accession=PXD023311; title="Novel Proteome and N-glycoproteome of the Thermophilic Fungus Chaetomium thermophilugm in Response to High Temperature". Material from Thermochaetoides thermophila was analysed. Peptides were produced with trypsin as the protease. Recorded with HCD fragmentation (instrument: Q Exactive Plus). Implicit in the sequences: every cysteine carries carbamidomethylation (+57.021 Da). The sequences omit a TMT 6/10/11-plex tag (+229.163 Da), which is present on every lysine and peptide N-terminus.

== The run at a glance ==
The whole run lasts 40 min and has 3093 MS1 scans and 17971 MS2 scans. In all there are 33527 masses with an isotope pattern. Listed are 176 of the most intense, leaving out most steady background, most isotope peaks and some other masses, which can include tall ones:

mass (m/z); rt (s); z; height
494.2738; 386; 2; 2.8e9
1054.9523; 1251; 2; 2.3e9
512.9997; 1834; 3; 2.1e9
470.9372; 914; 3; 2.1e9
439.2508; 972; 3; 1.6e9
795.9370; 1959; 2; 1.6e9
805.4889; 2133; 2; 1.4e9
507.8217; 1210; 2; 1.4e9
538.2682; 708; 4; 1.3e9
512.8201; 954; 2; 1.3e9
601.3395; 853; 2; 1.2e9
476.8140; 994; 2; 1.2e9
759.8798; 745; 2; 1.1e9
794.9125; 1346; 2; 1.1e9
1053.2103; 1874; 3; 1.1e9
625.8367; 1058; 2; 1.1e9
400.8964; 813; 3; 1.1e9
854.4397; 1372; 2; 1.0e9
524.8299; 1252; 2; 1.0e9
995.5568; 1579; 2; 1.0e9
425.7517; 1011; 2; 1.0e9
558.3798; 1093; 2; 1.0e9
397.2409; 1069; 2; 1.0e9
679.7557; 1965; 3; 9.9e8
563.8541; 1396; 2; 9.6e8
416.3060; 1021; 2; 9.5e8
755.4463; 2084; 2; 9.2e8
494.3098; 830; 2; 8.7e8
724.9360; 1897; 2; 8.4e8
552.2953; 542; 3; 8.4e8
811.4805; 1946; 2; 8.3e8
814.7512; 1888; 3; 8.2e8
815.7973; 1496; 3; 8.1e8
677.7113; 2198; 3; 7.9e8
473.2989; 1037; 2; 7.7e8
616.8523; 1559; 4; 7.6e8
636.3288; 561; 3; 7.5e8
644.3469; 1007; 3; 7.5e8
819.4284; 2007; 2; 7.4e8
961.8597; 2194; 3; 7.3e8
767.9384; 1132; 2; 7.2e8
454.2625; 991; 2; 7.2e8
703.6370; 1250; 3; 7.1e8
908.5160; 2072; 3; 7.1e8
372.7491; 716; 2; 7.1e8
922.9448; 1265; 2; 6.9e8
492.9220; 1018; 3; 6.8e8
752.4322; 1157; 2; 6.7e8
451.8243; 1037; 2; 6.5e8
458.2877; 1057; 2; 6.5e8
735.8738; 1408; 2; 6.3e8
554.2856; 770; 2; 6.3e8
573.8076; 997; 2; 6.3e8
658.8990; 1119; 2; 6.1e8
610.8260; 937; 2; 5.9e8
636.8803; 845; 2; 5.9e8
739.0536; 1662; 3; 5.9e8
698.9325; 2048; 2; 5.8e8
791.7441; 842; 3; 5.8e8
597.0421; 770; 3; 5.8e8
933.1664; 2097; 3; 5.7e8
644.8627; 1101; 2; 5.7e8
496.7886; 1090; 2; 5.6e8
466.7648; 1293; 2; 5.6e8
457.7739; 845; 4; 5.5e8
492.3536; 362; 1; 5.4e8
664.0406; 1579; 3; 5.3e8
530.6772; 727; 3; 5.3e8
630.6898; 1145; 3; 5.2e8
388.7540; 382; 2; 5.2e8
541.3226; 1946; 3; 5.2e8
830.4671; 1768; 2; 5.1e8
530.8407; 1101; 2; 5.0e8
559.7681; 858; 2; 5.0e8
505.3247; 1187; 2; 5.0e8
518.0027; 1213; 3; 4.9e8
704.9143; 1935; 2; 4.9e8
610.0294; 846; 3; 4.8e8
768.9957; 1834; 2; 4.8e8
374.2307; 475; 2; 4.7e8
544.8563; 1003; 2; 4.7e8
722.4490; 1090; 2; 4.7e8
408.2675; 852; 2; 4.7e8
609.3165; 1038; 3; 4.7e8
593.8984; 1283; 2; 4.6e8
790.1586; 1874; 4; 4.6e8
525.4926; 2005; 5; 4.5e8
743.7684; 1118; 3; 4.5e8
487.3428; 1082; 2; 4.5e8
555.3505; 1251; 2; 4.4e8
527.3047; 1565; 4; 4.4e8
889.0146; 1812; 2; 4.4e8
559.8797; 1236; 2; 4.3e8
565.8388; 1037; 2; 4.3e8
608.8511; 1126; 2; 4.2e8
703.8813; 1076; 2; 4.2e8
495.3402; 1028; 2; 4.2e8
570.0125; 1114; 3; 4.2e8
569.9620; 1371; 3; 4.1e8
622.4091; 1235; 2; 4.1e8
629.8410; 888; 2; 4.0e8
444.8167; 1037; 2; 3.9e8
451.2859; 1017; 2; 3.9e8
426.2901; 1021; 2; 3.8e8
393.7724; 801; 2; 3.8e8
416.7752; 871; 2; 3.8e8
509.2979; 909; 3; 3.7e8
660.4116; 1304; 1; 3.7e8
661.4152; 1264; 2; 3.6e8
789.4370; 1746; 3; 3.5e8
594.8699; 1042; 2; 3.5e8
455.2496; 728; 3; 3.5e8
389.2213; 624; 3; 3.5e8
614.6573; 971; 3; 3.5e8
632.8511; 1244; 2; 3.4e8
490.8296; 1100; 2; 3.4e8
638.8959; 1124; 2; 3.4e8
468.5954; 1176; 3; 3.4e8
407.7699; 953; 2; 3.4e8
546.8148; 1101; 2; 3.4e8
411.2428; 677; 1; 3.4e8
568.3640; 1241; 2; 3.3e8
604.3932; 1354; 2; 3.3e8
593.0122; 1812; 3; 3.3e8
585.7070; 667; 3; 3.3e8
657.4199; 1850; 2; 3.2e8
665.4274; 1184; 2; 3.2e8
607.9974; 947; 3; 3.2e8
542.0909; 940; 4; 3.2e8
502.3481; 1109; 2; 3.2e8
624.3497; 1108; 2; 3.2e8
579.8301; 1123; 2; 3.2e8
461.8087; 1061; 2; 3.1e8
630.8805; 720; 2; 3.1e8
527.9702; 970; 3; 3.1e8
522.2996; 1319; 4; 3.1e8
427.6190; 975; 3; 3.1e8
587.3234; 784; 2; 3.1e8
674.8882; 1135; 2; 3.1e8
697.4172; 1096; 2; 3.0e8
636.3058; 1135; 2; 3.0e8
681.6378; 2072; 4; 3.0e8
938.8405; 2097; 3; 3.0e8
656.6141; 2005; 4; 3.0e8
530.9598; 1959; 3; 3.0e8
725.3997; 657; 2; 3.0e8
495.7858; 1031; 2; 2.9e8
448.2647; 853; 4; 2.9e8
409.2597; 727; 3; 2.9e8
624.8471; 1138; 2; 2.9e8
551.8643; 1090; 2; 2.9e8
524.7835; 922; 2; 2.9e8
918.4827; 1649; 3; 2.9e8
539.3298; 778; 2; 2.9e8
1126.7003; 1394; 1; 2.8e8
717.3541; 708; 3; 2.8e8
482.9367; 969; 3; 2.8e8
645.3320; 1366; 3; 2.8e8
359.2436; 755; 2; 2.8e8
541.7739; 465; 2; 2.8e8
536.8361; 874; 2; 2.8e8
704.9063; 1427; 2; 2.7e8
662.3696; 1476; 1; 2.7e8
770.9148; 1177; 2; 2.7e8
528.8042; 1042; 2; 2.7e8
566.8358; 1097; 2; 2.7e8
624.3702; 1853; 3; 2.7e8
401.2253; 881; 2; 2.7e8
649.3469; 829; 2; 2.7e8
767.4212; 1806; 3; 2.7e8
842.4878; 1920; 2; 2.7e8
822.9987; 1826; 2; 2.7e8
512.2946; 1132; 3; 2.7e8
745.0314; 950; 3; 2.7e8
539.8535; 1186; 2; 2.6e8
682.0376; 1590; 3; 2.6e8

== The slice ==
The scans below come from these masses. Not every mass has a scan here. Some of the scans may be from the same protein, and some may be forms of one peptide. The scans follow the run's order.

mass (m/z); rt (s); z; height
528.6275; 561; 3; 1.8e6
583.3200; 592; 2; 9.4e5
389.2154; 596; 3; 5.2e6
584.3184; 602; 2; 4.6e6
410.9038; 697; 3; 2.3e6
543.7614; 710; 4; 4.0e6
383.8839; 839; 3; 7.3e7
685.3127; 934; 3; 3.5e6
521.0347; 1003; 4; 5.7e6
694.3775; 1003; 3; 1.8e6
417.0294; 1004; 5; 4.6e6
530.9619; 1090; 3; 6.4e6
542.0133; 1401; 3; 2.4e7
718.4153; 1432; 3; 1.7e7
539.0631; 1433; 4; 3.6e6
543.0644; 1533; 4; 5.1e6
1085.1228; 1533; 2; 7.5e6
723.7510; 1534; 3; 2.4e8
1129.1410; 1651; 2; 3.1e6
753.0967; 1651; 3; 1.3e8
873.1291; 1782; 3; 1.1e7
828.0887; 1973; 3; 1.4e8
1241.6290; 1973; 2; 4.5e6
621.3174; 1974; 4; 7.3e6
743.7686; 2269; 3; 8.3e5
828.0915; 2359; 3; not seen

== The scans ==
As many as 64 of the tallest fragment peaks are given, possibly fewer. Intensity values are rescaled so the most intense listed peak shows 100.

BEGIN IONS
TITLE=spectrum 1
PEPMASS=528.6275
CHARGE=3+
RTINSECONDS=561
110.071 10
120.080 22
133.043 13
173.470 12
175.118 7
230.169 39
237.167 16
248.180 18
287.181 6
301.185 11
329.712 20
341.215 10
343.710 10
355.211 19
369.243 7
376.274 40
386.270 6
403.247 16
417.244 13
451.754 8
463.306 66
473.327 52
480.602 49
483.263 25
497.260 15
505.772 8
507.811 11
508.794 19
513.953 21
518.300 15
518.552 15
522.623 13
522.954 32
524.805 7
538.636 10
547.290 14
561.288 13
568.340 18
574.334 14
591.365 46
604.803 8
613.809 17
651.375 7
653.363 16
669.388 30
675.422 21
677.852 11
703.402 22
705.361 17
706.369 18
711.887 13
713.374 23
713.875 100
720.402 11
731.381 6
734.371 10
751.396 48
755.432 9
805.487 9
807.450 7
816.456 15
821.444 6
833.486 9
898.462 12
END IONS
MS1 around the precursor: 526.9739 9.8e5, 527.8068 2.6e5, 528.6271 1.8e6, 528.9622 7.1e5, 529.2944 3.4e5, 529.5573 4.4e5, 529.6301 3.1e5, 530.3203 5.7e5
Ion assignments: 376.274: y1, 463.306: y2, 591.365: y3, 751.396: y4, 898.462: y5, 386.270: b1, 343.710: b4 2+, 833.486: b5, 417.244: b5 2+, 497.260: b6 2+, 561.288: b7 2+, 604.803: b8 2+, 574.334: y3-NH3, 287.181: y3-H2O 2+, 734.371: y4-NH3, 568.340: b3-NH3, 669.388: b4-NH3, 816.456: b5-NH3, 805.487: a5, 522.623: precursor-H2O 3+, 522.954: precursor-NH3 3+, 120.080: imm(F), 133.043: imm(C(cam)), 230.169: intact tag
Sequence: RAQTFCQSK
Confidence: 99%

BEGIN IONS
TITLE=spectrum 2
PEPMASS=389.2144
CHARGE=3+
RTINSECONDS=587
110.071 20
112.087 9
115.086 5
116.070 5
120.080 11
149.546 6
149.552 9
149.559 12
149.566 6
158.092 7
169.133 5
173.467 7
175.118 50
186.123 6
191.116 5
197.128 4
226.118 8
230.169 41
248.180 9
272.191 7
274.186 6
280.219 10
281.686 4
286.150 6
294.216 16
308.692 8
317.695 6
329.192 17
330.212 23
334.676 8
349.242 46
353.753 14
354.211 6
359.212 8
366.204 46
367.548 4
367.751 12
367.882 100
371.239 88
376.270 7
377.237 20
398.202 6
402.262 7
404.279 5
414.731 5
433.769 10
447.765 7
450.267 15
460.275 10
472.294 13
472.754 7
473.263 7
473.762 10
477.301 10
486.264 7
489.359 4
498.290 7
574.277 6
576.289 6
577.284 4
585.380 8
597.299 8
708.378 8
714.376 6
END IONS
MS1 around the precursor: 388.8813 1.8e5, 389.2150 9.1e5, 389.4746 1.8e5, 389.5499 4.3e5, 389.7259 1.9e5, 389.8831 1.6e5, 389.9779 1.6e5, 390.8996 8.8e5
Ion assignments: 175.118: y1, 274.186: y2, 371.239: y3, 186.123: y3 2+, 486.264: y4, 377.237: b1, 398.202: b4 2+, 158.092: y1-NH3, 354.211: y3-NH3, 460.275: b2-CH4SO, 349.242: a1, 367.882: precursor-CH4SO 3+, 112.087: imm(R-NH3), 120.080: imm(F), 230.169: intact tag
Sequence: FM(+15.99)RDPVR
Confidence: 99%

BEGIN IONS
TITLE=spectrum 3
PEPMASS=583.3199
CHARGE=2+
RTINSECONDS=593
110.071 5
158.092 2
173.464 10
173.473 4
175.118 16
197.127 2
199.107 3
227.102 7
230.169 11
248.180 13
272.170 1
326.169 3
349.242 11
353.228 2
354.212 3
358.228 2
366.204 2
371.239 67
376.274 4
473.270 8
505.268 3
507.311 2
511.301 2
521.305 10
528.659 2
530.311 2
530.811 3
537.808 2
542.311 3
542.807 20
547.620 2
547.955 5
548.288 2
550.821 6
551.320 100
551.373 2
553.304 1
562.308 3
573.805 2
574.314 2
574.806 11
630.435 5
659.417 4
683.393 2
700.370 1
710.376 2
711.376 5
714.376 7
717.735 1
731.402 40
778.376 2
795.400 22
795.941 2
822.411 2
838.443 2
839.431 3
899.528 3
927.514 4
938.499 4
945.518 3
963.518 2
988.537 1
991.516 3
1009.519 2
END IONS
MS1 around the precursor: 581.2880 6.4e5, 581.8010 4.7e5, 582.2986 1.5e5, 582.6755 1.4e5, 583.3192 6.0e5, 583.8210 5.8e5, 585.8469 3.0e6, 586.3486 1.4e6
Ion assignments: 175.118: y1, 371.239: y3, 795.400: b4, 991.516: b6, 158.092: y1-NH3, 353.228: y3-H2O, 354.212: y3-NH3, 731.402: b4-CH4SO, 778.376: b4-NH3, 349.242: a1, 551.320: precursor-CH4SO 2+, 574.314: precursor-H2O 2+, 574.806: precursor-NH3 2+, 230.169: intact tag
Sequence: FM(+15.99)RDPVR
Confidence: 60%

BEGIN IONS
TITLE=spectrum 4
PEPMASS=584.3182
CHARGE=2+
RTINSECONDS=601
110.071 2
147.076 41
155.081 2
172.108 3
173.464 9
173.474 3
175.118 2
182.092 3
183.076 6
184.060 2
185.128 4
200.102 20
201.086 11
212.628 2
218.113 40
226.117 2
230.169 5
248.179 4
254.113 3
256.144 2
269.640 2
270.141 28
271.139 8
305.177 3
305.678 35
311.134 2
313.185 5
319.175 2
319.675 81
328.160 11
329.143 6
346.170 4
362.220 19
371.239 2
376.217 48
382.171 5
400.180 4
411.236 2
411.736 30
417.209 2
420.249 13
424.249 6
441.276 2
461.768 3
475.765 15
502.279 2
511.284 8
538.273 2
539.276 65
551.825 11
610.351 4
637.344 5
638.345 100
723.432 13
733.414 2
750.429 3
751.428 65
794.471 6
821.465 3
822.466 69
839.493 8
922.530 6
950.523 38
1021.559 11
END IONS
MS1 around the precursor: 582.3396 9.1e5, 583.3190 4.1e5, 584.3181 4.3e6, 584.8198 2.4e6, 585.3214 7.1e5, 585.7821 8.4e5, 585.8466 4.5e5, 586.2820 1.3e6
Ion assignments: 147.076: y1, 218.113: y2, 346.170: y3, 417.209: y4, 424.249: b2, 539.276: b3, 638.345: b4, 319.675: b4 2+, 751.428: b5, 376.217: b5 2+, 822.466: b6, 411.736: b6 2+, 950.523: b7, 475.765: b7 2+, 1021.559: b8, 511.284: b8 2+, 200.102: y2-H2O, 201.086: y2-NH3, 328.160: y3-H2O, 329.143: y3-NH3, 400.180: y4-NH3, 733.414: b5-H2O, 502.279: b8-H2O 2+, 610.351: a4, 723.432: a5, 794.471: a6, 922.530: a7, 185.128: int. IA, 271.139: int. AQA, 313.185: int. IAQ, 110.071: imm(H), 230.169: intact tag
Sequence: GHDVIAQAQ
Confidence: 99%

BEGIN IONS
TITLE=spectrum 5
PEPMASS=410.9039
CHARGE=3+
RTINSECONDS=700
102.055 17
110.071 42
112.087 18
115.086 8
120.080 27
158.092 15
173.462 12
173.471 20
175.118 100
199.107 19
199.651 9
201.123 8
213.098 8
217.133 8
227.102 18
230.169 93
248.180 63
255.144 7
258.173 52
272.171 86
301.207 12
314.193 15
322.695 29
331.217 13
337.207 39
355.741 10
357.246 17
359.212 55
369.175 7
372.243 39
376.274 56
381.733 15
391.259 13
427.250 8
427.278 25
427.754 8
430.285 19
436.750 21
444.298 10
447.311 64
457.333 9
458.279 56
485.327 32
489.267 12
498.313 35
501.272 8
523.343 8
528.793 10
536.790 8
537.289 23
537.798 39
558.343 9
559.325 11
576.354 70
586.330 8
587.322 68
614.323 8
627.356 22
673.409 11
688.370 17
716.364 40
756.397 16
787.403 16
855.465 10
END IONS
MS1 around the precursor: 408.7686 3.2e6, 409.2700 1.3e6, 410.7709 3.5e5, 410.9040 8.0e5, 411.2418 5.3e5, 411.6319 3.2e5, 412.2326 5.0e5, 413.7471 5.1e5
Ion assignments: 175.118: y1, 331.217: y2, 444.298: y3, 258.173: y4 2+, 322.695: y5 2+, 436.750: y7 2+, 359.212: b1, 458.279: b2, 587.322: b3, 716.364: b4, 787.403: b5, 528.793: b7 2+, 158.092: y1-NH3, 314.193: y2-NH3, 427.278: y3-NH3, 498.313: y4-NH3, 627.356: y5-NH3, 756.397: y6-NH3, 855.465: y7-NH3, 430.285: a2, 559.325: a3, 688.370: a4, 102.055: imm(E), 112.087: imm(R-NH3), 230.169: intact tag
Sequence: EVEEALRR
Confidence: 99%

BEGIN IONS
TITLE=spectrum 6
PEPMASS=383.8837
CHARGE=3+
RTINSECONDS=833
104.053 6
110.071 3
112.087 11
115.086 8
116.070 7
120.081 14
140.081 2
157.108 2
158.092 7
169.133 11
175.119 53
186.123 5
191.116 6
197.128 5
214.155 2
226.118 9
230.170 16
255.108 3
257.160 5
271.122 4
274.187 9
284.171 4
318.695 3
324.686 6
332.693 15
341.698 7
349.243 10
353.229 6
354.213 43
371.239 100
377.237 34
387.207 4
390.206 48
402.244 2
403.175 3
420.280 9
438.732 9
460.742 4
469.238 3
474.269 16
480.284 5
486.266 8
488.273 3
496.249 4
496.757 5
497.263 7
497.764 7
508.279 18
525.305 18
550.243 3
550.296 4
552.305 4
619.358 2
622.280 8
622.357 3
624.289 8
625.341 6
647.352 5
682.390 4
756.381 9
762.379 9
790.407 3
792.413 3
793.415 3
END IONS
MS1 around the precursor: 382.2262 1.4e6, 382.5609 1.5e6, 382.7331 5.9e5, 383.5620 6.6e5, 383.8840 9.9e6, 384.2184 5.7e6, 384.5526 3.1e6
Against scan 2, this peptide measures about 15.99 Da lighter. Shared peaks include that scan's b1, y1, y2, y3, y3 2+ and y4. Moved by the same mass, divided by the ion's charge: that scan's b4 2+ to 390.206.
Ion assignments: 175.119: y1, 274.187: y2, 371.239: y3, 186.123: y3 2+, 486.266: y4, 387.207: y6 2+, 377.237: b1, 508.279: b2, 332.693: b3 2+, 390.206: b4 2+, 438.732: b5 2+, 157.108: y1-H2O, 158.092: y1-NH3, 257.160: y2-NH3, 353.229: y3-H2O, 354.213: y3-NH3, 469.238: y4-NH3, 625.341: y5-NH3, 756.381: y6-NH3, 647.352: b3-NH3, 762.379: b4-NH3, 349.243: a1, 480.284: a2, 169.133: int. PV-CO, 197.128: int. PV, 403.175: int. MRD, 104.053: imm(M), 112.087: imm(R-NH3), 120.081: imm(F), 230.170: intact tag
Sequence: FMRDPVR
Confidence: 99%

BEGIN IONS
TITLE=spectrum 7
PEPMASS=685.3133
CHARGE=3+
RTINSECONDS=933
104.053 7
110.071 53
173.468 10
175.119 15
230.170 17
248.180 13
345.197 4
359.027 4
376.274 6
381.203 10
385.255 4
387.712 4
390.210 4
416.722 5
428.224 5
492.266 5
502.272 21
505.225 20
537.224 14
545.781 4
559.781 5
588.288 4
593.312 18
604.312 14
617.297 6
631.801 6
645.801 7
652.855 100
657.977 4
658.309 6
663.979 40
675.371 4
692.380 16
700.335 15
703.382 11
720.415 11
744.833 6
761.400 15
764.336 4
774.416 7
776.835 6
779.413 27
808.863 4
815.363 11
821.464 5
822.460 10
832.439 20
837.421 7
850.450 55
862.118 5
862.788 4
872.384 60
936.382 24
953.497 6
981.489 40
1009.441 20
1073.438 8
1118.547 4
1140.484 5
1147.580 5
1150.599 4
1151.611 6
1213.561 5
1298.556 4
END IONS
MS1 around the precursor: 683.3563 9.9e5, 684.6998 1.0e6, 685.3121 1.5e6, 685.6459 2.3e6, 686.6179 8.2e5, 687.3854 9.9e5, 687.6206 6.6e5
Ion assignments: 175.119: y1, 502.272: y4, 617.297: y5, 764.336: y6, 936.382: y8, 1073.438: y9, 537.224: y9 2+, 345.197: b1, 492.266: b2, 593.312: b3, 692.380: b4, 779.413: b5, 850.450: b6, 981.489: b7, 1118.547: b8, 559.781: b8 2+, 588.288: b9 2+, 645.801: b10 2+, 776.835: b12 2+, 700.335: y6-CH4SO, 815.363: y7-CH4SO, 872.384: y8-CH4SO, 1009.441: y9-CH4SO, 505.225: y9-CH4SO 2+, 1140.484: y10-CH4SO, 1298.556: y12-CH4SO, 761.400: b5-H2O, 832.439: b6-H2O, 822.460: a6, 953.497: a7, 663.979: precursor-CH4SO 3+, 104.053: imm(M), 110.071: imm(H), 230.170: intact tag
Sequence: DFTVSAMHGDM(+15.99)DQAQR
Confidence: 99%
Probable second peptide in the scan: SATDVAQSELTPTHPIR (3+), giving 385.255: y3, 604.312: b4, 703.382: b5, 720.415: y6, 774.416: b6, 821.464: y7

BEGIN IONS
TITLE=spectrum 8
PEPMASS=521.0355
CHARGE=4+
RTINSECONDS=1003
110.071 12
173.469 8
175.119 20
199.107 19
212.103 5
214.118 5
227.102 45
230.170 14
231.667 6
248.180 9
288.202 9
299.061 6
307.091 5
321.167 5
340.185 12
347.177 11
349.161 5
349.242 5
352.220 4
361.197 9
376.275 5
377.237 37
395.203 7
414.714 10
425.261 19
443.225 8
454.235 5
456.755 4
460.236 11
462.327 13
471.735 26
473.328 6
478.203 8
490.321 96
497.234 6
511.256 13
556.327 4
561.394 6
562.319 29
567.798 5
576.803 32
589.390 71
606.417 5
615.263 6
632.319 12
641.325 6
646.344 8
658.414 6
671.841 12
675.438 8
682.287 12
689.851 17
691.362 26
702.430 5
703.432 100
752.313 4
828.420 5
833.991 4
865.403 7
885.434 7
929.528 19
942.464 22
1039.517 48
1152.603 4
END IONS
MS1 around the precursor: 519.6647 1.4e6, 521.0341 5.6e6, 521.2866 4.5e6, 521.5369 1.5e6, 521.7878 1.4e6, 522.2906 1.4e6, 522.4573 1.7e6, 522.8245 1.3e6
Ion assignments: 175.119: y1, 288.202: y2, 425.261: y3, 562.319: y4, 691.362: y5, 828.420: y6, 414.714: y6 2+, 885.434: y7, 443.225: y7 2+, 942.464: y8, 471.735: y8 2+, 1039.517: y9, 347.177: y9 3+, 1152.603: y10, 576.803: y10 2+, 641.325: y11 2+, 689.851: y12 2+, 460.236: y12 3+, 377.237: b1, 490.321: b2, 589.390: b3, 703.432: b4, 929.528: b6, 511.256: y9-H2O 2+, 567.798: y10-H2O 2+, 632.319: y11-H2O 2+, 349.242: a1, 462.327: a2, 561.394: a3, 675.438: a4, 199.107: int. PE-CO, 212.103: int. NP, 214.118: int. VN, 227.102: int. PE, 340.185: int. PEL, 349.161: int. PGGH, 478.203: int. PGGHE, 615.263: int. PGGHEH, 110.071: imm(H), 230.170: intact tag
Sequence: FIVNPELPGGHEHHLR
Confidence: 99%

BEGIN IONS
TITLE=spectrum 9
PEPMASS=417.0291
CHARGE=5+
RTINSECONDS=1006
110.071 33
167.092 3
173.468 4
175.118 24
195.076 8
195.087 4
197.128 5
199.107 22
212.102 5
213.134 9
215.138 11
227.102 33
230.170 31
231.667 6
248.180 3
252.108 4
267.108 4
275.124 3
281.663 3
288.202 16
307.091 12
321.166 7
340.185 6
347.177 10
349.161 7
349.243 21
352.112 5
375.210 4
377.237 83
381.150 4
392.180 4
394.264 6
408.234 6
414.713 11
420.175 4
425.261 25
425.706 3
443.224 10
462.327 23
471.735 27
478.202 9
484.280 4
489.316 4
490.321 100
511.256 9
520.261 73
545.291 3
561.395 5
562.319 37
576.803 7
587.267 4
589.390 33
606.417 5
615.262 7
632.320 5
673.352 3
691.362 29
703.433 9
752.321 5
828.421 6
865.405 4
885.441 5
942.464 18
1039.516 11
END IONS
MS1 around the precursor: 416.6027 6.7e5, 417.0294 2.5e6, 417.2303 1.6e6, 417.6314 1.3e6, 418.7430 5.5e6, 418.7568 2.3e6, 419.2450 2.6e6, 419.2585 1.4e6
Same neutral mass as scan 8, in a different charge state and at about the same time. Shared peaks include scan 8's y6 2+, y7, y7 2+, y8, y8 2+, y9, y9 3+ and y10 2+.
Ion assignments: 175.118: y1, 288.202: y2, 425.261: y3, 213.134: y3 2+, 562.319: y4, 281.663: y4 2+, 691.362: y5, 828.421: y6, 414.713: y6 2+, 885.441: y7, 443.224: y7 2+, 942.464: y8, 471.735: y8 2+, 1039.516: y9, 520.261: y9 2+, 347.177: y9 3+, 576.803: y10 2+, 377.237: b1, 490.321: b2, 589.390: b3, 703.433: b4, 408.234: y3-NH3, 545.291: y4-NH3, 673.352: y5-H2O, 511.256: y9-H2O 2+, 632.320: y11-H2O 2+, 349.243: a1, 462.327: a2, 561.395: a3, 167.092: int. GH-CO, 195.087: int. GH, 199.107: int. PE-CO, 212.102: int. NP, 227.102: int. PE, 252.108: int. GGH, 267.108: int. HE, 275.124: int. HH, 340.185: int. PEL, 349.161: int. PGGH, 381.150: int. GGHE, 478.202: int. PGGHE, 615.262: int. PGGHEH, 110.071: imm(H), 230.170: intact tag
Sequence: FIVNPELPGGHEHHLR
Confidence: 99%

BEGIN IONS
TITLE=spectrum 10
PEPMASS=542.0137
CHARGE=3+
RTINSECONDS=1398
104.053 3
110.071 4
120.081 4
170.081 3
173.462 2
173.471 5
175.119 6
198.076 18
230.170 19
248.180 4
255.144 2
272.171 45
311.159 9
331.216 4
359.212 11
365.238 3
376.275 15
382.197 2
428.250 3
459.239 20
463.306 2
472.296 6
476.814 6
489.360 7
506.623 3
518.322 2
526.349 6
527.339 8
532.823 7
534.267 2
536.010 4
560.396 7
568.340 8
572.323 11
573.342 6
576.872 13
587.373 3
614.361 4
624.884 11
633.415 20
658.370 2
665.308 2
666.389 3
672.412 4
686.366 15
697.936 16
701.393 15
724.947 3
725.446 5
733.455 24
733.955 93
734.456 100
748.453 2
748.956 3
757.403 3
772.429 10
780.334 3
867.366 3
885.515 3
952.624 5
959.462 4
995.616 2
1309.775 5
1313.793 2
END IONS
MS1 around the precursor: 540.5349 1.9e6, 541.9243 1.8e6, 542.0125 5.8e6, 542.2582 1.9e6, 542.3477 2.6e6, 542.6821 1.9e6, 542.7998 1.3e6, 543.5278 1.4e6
Ion assignments: -
Sequence: unidentified

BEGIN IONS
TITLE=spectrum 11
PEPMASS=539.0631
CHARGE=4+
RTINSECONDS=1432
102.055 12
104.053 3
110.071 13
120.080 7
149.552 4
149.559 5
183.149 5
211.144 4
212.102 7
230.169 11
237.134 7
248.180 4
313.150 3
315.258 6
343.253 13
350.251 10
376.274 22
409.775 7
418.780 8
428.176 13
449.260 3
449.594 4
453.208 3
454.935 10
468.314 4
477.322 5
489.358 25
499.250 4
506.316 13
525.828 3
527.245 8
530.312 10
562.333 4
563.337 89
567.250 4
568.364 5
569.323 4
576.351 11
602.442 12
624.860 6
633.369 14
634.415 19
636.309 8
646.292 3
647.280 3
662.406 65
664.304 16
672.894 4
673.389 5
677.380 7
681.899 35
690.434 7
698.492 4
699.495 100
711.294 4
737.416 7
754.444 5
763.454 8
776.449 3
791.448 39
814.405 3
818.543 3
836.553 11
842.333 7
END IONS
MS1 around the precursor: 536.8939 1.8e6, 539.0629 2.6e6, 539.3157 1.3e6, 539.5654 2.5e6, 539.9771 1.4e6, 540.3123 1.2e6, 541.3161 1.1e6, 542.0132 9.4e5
Ion assignments: 376.274: y1, 489.358: y2, 602.442: y3, 699.495: y4, 350.251: y4 2+, 836.553: y5, 418.780: y5 2+, 468.314: y6 2+, 525.828: y7 2+, 576.351: y8 2+, 633.369: y9 2+, 681.899: y10 2+, 454.935: y10 3+, 343.253: b1, 506.316: b2, 563.337: b3, 662.406: b4, 791.448: b5, 624.860: y9-NH3 2+, 672.894: y10-H2O 2+, 673.389: y10-NH3 2+, 737.416: y11-H2O 2+, 315.258: a1, 763.454: a5, 183.149: int. PL-CO, 211.144: int. PL, 212.102: int. PN, 237.134: int. VH, 313.150: int. PNT, 428.176: int. PNTD, 453.208: int. TDVH, 527.245: int. PNTDV, 664.304: int. PNTDVH, 102.055: imm(E), 110.071: imm(H), 230.169: intact tag
Sequence: IYGVEPNTDVHPLLK
Confidence: 99%

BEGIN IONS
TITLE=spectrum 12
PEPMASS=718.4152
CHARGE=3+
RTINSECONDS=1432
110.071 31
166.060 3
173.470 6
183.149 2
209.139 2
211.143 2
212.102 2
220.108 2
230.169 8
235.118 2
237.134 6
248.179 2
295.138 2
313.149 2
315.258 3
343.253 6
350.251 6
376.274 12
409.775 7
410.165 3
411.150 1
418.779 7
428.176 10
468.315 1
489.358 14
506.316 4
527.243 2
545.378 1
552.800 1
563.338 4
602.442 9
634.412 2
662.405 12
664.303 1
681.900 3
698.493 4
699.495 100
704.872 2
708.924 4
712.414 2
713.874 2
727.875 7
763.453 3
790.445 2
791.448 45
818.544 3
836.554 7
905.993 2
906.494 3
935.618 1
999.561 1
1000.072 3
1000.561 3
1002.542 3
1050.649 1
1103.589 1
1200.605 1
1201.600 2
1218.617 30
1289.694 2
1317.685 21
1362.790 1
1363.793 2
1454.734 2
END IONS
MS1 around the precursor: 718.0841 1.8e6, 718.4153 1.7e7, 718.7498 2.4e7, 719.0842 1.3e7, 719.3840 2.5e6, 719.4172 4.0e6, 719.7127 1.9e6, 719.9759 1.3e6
Same neutral mass as scan 11, in a different charge state and at about the same time. Shared peaks include scan 11's y2, y3, y4, y4 2+, y5, y5 2+, y6 2+ and y10 2+.
Ion assignments: 376.274: y1, 489.358: y2, 602.442: y3, 699.495: y4, 350.251: y4 2+, 836.554: y5, 418.779: y5 2+, 935.618: y6, 468.315: y6 2+, 1050.649: y7, 1362.790: y10, 681.900: y10 2+, 905.993: y14 2+, 343.253: b1, 506.316: b2, 563.338: b3, 662.405: b4, 791.448: b5, 1002.542: b7, 1103.589: b8, 1218.617: b9, 1317.685: b10, 1454.734: b11, 727.875: b11 2+, 1200.605: b9-H2O, 1201.600: b9-NH3, 315.258: a1, 634.412: a4, 763.453: a5, 1289.694: a10, 712.414: precursor-H2O 3+, 183.149: int. PL-CO, 209.139: int. VH-CO, 211.143: int. PL, 212.102: int. PN, 235.118: int. HP, 237.134: int. VH, 295.138: int. PNT-H2O, 313.149: int. PNT, 428.176: int. PNTD, 527.243: int. PNTDV, 664.303: int. PNTDVH, 110.071: imm(H), 230.169: intact tag, 906.494: y14 2+ isotope, 1363.793: y10 isotope
Sequence: IYGVEPNTDVHPLLK
Confidence: 99%

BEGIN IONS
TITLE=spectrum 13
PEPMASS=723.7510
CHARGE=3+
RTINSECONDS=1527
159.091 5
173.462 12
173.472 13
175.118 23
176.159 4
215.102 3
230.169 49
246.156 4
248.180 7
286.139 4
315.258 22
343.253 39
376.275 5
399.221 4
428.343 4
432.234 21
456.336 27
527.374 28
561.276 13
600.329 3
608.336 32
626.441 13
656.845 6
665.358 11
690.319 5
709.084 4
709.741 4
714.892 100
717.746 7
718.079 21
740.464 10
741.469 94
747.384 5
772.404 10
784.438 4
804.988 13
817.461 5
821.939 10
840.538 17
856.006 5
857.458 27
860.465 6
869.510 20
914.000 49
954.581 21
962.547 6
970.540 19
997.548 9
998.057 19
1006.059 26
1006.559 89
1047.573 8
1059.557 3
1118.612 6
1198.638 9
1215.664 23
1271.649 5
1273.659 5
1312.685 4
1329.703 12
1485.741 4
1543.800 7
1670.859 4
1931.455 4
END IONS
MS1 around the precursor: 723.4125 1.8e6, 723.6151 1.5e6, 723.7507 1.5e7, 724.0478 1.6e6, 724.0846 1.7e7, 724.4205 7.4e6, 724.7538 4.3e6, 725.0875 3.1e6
Ion assignments: 175.118: y1, 246.156: y2, 432.234: y3, 561.276: y4, 690.319: y5, 1047.573: y6, 1118.612: y7, 1215.664: y8, 608.336: y8 2+, 1329.703: y9, 665.358: y9 2+, 714.892: y10 2+, 1543.800: y11, 772.404: y11 2+, 821.939: y12 2+, 857.458: y13 2+, 914.000: y14 2+, 343.253: b1, 456.336: b2, 527.374: b3, 626.441: b4, 741.469: b5, 840.538: b6, 954.581: b7, 740.464: b10 2+, 804.988: b11 2+, 869.510: b12 2+, 962.547: b13 2+, 1198.638: y8-NH3, 1312.685: y9-NH3, 656.845: y9-NH3 2+, 315.258: a1, 428.343: a2, 717.746: precursor-H2O 3+, 718.079: precursor-NH3 3+, 215.102: int. VD, 286.139: int. AVD, 399.221: int. IAVD, 784.438: int. PAKEE, 159.091: imm(W), 230.169: intact tag
Sequence: IIAVDVNPAKEEWAR
Confidence: 99%

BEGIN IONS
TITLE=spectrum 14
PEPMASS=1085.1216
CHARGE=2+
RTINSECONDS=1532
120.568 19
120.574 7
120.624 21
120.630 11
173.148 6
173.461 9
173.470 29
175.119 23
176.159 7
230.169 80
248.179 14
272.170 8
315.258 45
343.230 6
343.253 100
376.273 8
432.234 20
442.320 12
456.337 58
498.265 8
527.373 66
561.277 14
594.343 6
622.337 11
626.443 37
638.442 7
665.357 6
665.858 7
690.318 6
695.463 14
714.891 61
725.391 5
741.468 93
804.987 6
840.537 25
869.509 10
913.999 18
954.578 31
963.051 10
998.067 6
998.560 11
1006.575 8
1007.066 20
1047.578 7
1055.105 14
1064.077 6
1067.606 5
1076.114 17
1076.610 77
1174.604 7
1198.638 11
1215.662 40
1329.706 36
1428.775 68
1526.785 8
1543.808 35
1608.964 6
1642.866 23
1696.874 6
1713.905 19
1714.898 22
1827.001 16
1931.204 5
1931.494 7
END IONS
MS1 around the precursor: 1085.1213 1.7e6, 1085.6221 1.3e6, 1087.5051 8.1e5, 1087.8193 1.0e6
The same neutral mass as scan 13, at another charge and at about the same time. Recurring here: scan 13's y5, y6, y8, y9, y9 2+, y10 2+, y11 and y14 2+.
Ion assignments: 175.119: y1, 432.234: y3, 561.277: y4, 690.318: y5, 1047.578: y6, 1215.662: y8, 1329.706: y9, 665.357: y9 2+, 1428.775: y10, 714.891: y10 2+, 1543.808: y11, 1642.866: y12, 1713.905: y13, 1827.001: y14, 913.999: y14 2+, 343.253: b1, 456.337: b2, 527.373: b3, 626.443: b4, 741.468: b5, 840.537: b6, 954.578: b7, 1608.964: b11, 804.987: b11 2+, 869.509: b12 2+, 998.067: b14 2+, 1198.638: y8-NH3, 1526.785: y11-NH3, 1696.874: y13-NH3, 315.258: a1, 1076.114: precursor-H2O 2+, 1076.610: precursor-NH3 2+, 230.169: intact tag, 665.858: y9 2+ isotope, 1714.898: y13 isotope
Sequence: IIAVDVNPAKEEWAR
Confidence: 99%

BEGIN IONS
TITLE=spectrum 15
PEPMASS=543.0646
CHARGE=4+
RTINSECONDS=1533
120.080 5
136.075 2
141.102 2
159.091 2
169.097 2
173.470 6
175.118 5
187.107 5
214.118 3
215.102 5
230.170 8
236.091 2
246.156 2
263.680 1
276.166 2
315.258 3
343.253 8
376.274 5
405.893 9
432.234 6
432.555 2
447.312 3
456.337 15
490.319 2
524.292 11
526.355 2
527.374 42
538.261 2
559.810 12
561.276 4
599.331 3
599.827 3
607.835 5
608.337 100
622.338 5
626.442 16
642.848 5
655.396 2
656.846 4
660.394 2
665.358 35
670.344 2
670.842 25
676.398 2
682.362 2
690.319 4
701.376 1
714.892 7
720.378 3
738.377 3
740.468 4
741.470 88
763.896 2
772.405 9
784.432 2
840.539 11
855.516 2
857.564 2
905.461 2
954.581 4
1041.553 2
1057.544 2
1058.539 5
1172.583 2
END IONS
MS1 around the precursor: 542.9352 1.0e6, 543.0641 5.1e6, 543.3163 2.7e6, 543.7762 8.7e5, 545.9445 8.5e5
Same neutral mass as scan 14, at another charge and at about the same time. Recurring here: scan 14's b6, b7, y1, y3, y4, y5, y9 2+ and y10 2+.
Ion assignments: 175.118: y1, 246.156: y2, 432.234: y3, 561.276: y4, 690.319: y5, 524.292: y6 2+, 559.810: y7 2+, 608.337: y8 2+, 405.893: y8 3+, 665.358: y9 2+, 714.892: y10 2+, 772.405: y11 2+, 343.253: b1, 456.337: b2, 527.374: b3, 626.442: b4, 741.470: b5, 840.539: b6, 954.581: b7, 740.468: b10 2+, 599.331: y8-H2O 2+, 599.827: y8-NH3 2+, 656.846: y9-NH3 2+, 763.896: y11-NH3 2+, 315.258: a1, 141.102: int. PA-CO, 169.097: int. PA, 187.107: int. VD-CO, 214.118: int. VN, 215.102: int. VD, 526.355: int. PAK, 655.396: int. PAKE, 159.091: imm(W), 230.170: intact tag
Sequence: IIAVDVNPAKEEWAR
Confidence: 99%

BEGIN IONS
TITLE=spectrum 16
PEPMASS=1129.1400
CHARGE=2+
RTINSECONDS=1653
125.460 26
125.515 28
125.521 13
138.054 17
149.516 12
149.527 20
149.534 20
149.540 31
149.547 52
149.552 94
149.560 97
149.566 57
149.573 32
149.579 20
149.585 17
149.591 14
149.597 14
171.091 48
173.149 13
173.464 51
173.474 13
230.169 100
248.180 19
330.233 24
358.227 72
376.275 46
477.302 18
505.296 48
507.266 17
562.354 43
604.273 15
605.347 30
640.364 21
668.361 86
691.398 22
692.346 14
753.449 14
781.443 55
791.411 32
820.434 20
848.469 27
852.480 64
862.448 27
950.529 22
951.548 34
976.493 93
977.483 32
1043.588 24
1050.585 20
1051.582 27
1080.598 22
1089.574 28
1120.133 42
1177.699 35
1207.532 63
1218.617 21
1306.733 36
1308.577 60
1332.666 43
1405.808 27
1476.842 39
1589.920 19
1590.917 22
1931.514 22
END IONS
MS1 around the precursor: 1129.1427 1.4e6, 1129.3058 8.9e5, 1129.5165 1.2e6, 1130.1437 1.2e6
Ion assignments: 376.275: y1, 562.354: y2, 691.398: y3, 820.434: y4, 1177.699: y5, 1306.733: y6, 1405.808: y7, 1476.842: y8, 1589.920: y9, 950.529: y11 2+, 358.227: b1, 505.296: b2, 668.361: b3, 781.443: b4, 852.480: b5, 951.548: b6, 1080.598: b7, 848.469: b10 2+, 330.233: a1, 477.302: a2, 640.364: a3, 753.449: a4, 1120.133: precursor-H2O 2+, 230.169: intact tag, 1590.917: y9 isotope
Sequence: QFYIAVEKEEWK
Confidence: 98%

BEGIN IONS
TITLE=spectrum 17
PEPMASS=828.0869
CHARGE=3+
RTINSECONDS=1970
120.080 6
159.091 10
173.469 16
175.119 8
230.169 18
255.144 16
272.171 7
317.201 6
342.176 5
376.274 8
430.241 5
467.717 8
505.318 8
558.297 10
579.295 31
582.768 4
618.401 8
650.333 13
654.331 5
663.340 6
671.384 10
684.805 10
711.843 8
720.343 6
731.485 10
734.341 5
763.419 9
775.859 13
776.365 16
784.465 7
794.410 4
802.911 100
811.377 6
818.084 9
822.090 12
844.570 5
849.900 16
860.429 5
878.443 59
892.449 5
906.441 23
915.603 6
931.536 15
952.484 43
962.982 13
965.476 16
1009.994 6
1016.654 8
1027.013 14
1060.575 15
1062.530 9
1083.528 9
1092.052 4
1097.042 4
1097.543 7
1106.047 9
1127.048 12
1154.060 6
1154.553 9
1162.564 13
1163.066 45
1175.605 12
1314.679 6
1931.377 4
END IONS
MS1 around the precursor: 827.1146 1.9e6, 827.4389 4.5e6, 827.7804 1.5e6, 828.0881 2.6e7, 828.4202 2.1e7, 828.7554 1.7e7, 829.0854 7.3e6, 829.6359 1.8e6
Ion assignments: 175.119: y1, 272.171: y2, 430.241: y4, 558.297: y5, 671.384: y6, 784.465: y7, 931.536: y8, 1060.575: y9, 1175.605: y10, 802.911: y13 2+, 860.429: y14 2+, 952.484: y16 2+, 1009.994: y17 2+, 1083.528: y18 2+, 317.201: b1, 579.295: b3, 650.333: b4, 763.419: b5, 878.443: b6, 965.476: b7, 654.331: b9 2+, 711.843: b10 2+, 776.365: b11 2+, 849.900: b12 2+, 906.441: b13 2+, 962.982: b14 2+, 1027.013: b15 2+, 1062.530: b16 2+, 1106.047: b17 2+, 255.144: y2-NH3, 342.176: y3-NH3, 1314.679: y11-NH3, 1097.042: b17-H2O 2+, 1097.543: b17-NH3 2+, 822.090: precursor-H2O 3+, 120.080: imm(F), 159.091: imm(W), 230.169: intact tag
Sequence: SFDALDSWRDEFLIQASPR
Confidence: 99%

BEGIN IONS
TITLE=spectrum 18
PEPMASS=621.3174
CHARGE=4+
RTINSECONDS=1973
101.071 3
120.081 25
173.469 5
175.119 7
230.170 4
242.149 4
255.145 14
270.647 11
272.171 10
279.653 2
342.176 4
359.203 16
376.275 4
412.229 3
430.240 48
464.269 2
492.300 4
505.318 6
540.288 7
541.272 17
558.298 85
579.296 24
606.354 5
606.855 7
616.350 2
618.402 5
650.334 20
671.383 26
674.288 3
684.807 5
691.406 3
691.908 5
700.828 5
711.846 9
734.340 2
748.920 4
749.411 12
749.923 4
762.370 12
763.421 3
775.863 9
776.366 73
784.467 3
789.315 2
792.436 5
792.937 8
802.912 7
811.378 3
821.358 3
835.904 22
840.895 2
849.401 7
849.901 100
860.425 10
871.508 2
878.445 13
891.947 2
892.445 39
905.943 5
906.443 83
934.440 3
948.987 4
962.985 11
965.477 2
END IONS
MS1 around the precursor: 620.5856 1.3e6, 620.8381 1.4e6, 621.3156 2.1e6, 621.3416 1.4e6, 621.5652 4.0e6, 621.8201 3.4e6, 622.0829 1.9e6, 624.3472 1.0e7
The same neutral mass as scan 17, in a different charge state and at about the same time. Recurring here: that scan's y1, y2, y4, y5, y6, y7, y13 2+ and y14 2+.
Ion assignments: 175.119: y1, 272.171: y2, 359.203: y3, 430.240: y4, 558.298: y5, 279.653: y5 2+, 671.383: y6, 784.467: y7, 802.912: y13 2+, 860.425: y14 2+, 464.269: b2, 579.296: b3, 650.334: b4, 763.421: b5, 878.445: b6, 965.477: b7, 711.846: b10 2+, 776.366: b11 2+, 849.901: b12 2+, 906.443: b13 2+, 962.985: b14 2+, 255.145: y2-NH3, 342.176: y3-NH3, 412.229: y4-H2O, 540.288: y5-H2O, 541.272: y5-NH3, 270.647: y5-H2O 2+, 840.895: b12-H2O 2+, 242.149: int. IQ, 101.071: imm(Q), 120.081: imm(F), 230.170: intact tag
Sequence: SFDALDSWRDEFLIQASPR
Confidence: 99%

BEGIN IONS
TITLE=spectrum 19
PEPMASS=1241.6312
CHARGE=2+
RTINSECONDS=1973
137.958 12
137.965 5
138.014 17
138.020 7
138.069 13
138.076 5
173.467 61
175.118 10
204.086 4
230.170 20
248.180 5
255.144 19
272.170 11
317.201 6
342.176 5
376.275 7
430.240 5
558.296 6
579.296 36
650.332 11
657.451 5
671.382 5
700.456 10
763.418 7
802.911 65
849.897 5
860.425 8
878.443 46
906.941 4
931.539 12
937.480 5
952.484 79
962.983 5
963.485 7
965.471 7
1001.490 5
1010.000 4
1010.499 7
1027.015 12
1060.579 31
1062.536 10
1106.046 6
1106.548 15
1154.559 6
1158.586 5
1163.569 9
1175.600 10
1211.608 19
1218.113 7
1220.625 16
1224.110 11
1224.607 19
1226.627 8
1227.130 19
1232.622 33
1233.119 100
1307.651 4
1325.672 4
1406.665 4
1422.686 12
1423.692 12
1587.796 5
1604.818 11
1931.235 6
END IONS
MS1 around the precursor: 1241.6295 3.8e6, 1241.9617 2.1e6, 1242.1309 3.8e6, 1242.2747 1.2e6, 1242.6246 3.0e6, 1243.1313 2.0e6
The same neutral mass as scan 18, at another charge and at about the same time. Recurring here: scan 18's b14 2+, y1, y2, y4, y5, y6, y13 2+ and y14 2+.
Ion assignments: 175.118: y1, 272.170: y2, 430.240: y4, 558.296: y5, 671.382: y6, 931.539: y8, 1060.579: y9, 1175.600: y10, 1604.818: y13, 802.911: y13 2+, 860.425: y14 2+, 952.484: y16 2+, 1010.000: y17 2+, 317.201: b1, 579.296: b3, 650.332: b4, 763.418: b5, 878.443: b6, 965.471: b7, 1307.651: b9, 1422.686: b10, 849.897: b12 2+, 962.983: b14 2+, 1027.015: b15 2+, 1062.536: b16 2+, 1106.046: b17 2+, 1154.559: b18 2+, 255.144: y2-NH3, 342.176: y3-NH3, 1158.586: y10-NH3, 1587.796: y13-NH3, 1001.490: y17-NH3 2+, 937.480: a7, 1232.622: precursor-H2O 2+, 1233.119: precursor-NH3 2+, 230.170: intact tag, 963.485: b14 2+ isotope, 1010.499: y17 2+ isotope, 1106.548: b17 2+ isotope, 1423.692: b10 isotope
Sequence: SFDALDSWRDEFLIQASPR
Confidence: 99%

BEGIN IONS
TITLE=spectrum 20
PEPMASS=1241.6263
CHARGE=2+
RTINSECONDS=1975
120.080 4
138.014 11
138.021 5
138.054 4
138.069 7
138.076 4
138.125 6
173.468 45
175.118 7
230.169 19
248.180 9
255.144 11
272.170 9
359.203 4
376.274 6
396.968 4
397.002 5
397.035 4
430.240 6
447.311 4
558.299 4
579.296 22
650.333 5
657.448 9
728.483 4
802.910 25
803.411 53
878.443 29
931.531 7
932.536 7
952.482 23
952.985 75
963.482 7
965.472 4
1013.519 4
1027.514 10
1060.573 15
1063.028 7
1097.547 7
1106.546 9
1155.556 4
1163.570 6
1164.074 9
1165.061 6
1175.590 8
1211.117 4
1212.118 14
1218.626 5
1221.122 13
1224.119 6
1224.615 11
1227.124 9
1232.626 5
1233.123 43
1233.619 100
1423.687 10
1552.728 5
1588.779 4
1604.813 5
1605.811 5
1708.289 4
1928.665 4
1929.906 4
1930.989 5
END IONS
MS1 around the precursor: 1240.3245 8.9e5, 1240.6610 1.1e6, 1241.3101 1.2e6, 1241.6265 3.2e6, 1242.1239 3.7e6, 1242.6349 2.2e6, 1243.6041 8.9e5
The same neutral mass as scan 17, at another charge and at about the same time. Shared peaks include scan 17's y1, y2, y4, y5, y8, y9, y13 2+ and y16 2+.
Ion assignments: 175.118: y1, 272.170: y2, 359.203: y3, 430.240: y4, 558.299: y5, 931.531: y8, 1060.573: y9, 1604.813: y13, 802.910: y13 2+, 952.482: y16 2+, 579.296: b3, 650.333: b4, 878.443: b6, 965.472: b7, 255.144: y2-NH3, 1232.626: precursor-H2O 2+, 1233.123: precursor-NH3 2+, 120.080: imm(F), 230.169: intact tag, 932.536: y8 isotope, 1233.619: precursor-NH3 2+ isotope, 1605.811: y13 isotope
Sequence: SFDALDSWRDEFLIQASPR
Confidence: 99%

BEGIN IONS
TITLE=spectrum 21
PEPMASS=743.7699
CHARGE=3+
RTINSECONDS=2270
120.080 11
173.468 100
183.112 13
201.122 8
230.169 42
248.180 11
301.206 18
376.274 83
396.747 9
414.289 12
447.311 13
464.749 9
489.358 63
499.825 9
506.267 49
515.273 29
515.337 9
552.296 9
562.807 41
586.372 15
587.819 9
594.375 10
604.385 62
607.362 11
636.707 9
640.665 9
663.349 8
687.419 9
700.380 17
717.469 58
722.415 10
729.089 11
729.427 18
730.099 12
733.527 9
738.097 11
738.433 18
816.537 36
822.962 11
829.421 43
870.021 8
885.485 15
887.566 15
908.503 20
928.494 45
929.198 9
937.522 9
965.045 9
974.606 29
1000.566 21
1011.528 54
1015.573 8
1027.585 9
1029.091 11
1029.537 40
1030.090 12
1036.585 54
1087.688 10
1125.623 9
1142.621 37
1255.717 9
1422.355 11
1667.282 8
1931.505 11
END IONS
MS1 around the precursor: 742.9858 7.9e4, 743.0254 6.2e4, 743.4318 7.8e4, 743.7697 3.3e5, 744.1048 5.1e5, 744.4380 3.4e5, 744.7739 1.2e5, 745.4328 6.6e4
Ion assignments: 376.274: y1, 489.358: y2, 604.385: y3, 717.469: y4, 816.537: y5, 887.566: y6, 974.606: y7, 1087.688: y8, 700.380: b4, 829.421: b5, 928.494: b6, 1029.537: b7, 1142.621: b8, 1255.717: b9, 586.372: y3-H2O, 1011.528: b7-H2O, 738.097: precursor-NH3 3+, 183.112: int. VT-H2O, 201.122: int. VT, 230.169: intact tag, 738.433: precursor-NH3 3+ isotope
Sequence: LNQDEVTIISAVLDLK
Confidence: 99%

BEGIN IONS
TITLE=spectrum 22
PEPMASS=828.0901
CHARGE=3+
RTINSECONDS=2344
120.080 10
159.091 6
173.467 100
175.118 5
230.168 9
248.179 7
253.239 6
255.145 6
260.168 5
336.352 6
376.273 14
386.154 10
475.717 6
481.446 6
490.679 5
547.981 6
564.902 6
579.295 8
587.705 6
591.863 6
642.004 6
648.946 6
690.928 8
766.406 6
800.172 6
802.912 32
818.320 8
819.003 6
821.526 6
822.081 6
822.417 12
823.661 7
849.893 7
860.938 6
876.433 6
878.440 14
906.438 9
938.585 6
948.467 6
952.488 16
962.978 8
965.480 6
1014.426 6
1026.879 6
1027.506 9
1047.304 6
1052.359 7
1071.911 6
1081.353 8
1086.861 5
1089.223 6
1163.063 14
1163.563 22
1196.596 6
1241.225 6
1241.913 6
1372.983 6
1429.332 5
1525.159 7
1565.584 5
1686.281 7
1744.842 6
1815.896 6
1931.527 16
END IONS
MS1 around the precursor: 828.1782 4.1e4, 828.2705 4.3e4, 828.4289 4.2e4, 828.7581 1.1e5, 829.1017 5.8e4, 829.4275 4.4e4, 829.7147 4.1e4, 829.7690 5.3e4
The same neutral mass as scan 19, in a different charge state, but 6 min later. Shared peaks include that scan's b3, b6, b7, b12 2+, b14 2+, y1, y13 2+ and y16 2+.
Ion assignments: 175.118: y1, 802.912: y13 2+, 952.488: y16 2+, 579.295: b3, 878.440: b6, 965.480: b7, 849.893: b12 2+, 906.438: b13 2+, 962.978: b14 2+, 255.145: y2-NH3, 1815.896: y15-NH3, 822.081: precursor-H2O 3+, 822.417: precursor-NH3 3+, 120.080: imm(F), 159.091: imm(W), 230.168: intact tag
Sequence: SFDALDSWRDEFLIQASPR
Confidence: 90%

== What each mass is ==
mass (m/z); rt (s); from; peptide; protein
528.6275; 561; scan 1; RAQTFCQSK; Rab small monomeric GTPase-like protein (G0SGE1)
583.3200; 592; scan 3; FM(+15.99)RDPVR (uncertain); ATP-dependent RNA helicase eIF4A (G0SGQ7), if the peptide is right
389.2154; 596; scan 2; FM(+15.99)RDPVR; ATP-dependent RNA helicase eIF4A (G0SGQ7)
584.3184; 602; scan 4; GHDVIAQAQ; ATP-dependent RNA helicase eIF4A (G0SGQ7)
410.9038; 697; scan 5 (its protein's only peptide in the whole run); EVEEALRR; RRM domain-containing protein (G0S0S0) (rests on one peptide)
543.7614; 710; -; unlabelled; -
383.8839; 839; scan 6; FMRDPVR; ATP-dependent RNA helicase eIF4A (G0SGQ7)
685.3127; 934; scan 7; DFTVSAMHGDM(+15.99)DQAQR; ATP-dependent RNA helicase eIF4A (G0SGQ7)
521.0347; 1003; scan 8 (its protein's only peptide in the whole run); FIVNPELPGGHEHHLR; non-specific serine/threonine protein kinase (G0S4Q9) (rests on one peptide)
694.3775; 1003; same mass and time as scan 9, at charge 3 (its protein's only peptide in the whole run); FIVNPELPGGHEHHLR; non-specific serine/threonine protein kinase (G0S4Q9) (rests on one peptide)
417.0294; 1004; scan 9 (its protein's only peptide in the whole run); FIVNPELPGGHEHHLR; non-specific serine/threonine protein kinase (G0S4Q9) (rests on one peptide)
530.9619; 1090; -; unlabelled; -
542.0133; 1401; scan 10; unlabelled; -
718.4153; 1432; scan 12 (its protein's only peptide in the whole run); IYGVEPNTDVHPLLK; Uncharacterized protein (G0SEH2) (rests on one peptide)
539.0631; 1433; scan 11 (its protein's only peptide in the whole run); IYGVEPNTDVHPLLK; Uncharacterized protein (G0SEH2) (rests on one peptide)
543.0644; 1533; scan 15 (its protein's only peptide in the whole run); IIAVDVNPAKEEWAR; S-(hydroxymethyl)glutathione dehydrogenase (G0SDQ6) (rests on one peptide)
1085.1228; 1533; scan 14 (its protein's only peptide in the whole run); IIAVDVNPAKEEWAR; S-(hydroxymethyl)glutathione dehydrogenase (G0SDQ6) (rests on one peptide)
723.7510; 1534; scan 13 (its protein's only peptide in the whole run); IIAVDVNPAKEEWAR; S-(hydroxymethyl)glutathione dehydrogenase (G0SDQ6) (rests on one peptide)
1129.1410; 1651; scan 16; QFYIAVEKEEWK; ATP-dependent RNA helicase eIF4A (G0SGQ7)
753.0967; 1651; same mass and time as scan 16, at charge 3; QFYIAVEKEEWK; ATP-dependent RNA helicase eIF4A (G0SGQ7)
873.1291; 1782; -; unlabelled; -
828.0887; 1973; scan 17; SFDALDSWRDEFLIQASPR; Rab small monomeric GTPase-like protein (G0SGE1)
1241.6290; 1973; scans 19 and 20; SFDALDSWRDEFLIQASPR; Rab small monomeric GTPase-like protein (G0SGE1)
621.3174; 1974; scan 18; SFDALDSWRDEFLIQASPR; Rab small monomeric GTPase-like protein (G0SGE1)
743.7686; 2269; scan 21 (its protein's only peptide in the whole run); LNQDEVTIISAVLDLK; Uncharacterized protein (G0SAR2) (rests on one peptide)
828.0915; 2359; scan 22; SFDALDSWRDEFLIQASPR; Rab small monomeric GTPase-like protein (G0SGE1)

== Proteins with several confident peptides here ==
- Scans 1, 17, 18, 19, 20 and 22: 2 peptides of Rab small monomeric GTPase-like protein (CTHT_0065990, G0SGE1, Chaetomium thermophilum). These scans cover residues 95-113 and 140-148 of its 205 residues.
- Scans 2, 4, 6, 7 and 16: 4 peptides of ATP-dependent RNA helicase eIF4A (CTHT_0067210, G0SGQ7, Chaetomium thermophilum). These scans cover residues 61-69, 218-224, 239-250 and 287-302 of its 397 residues. Scan 3 may belong here too.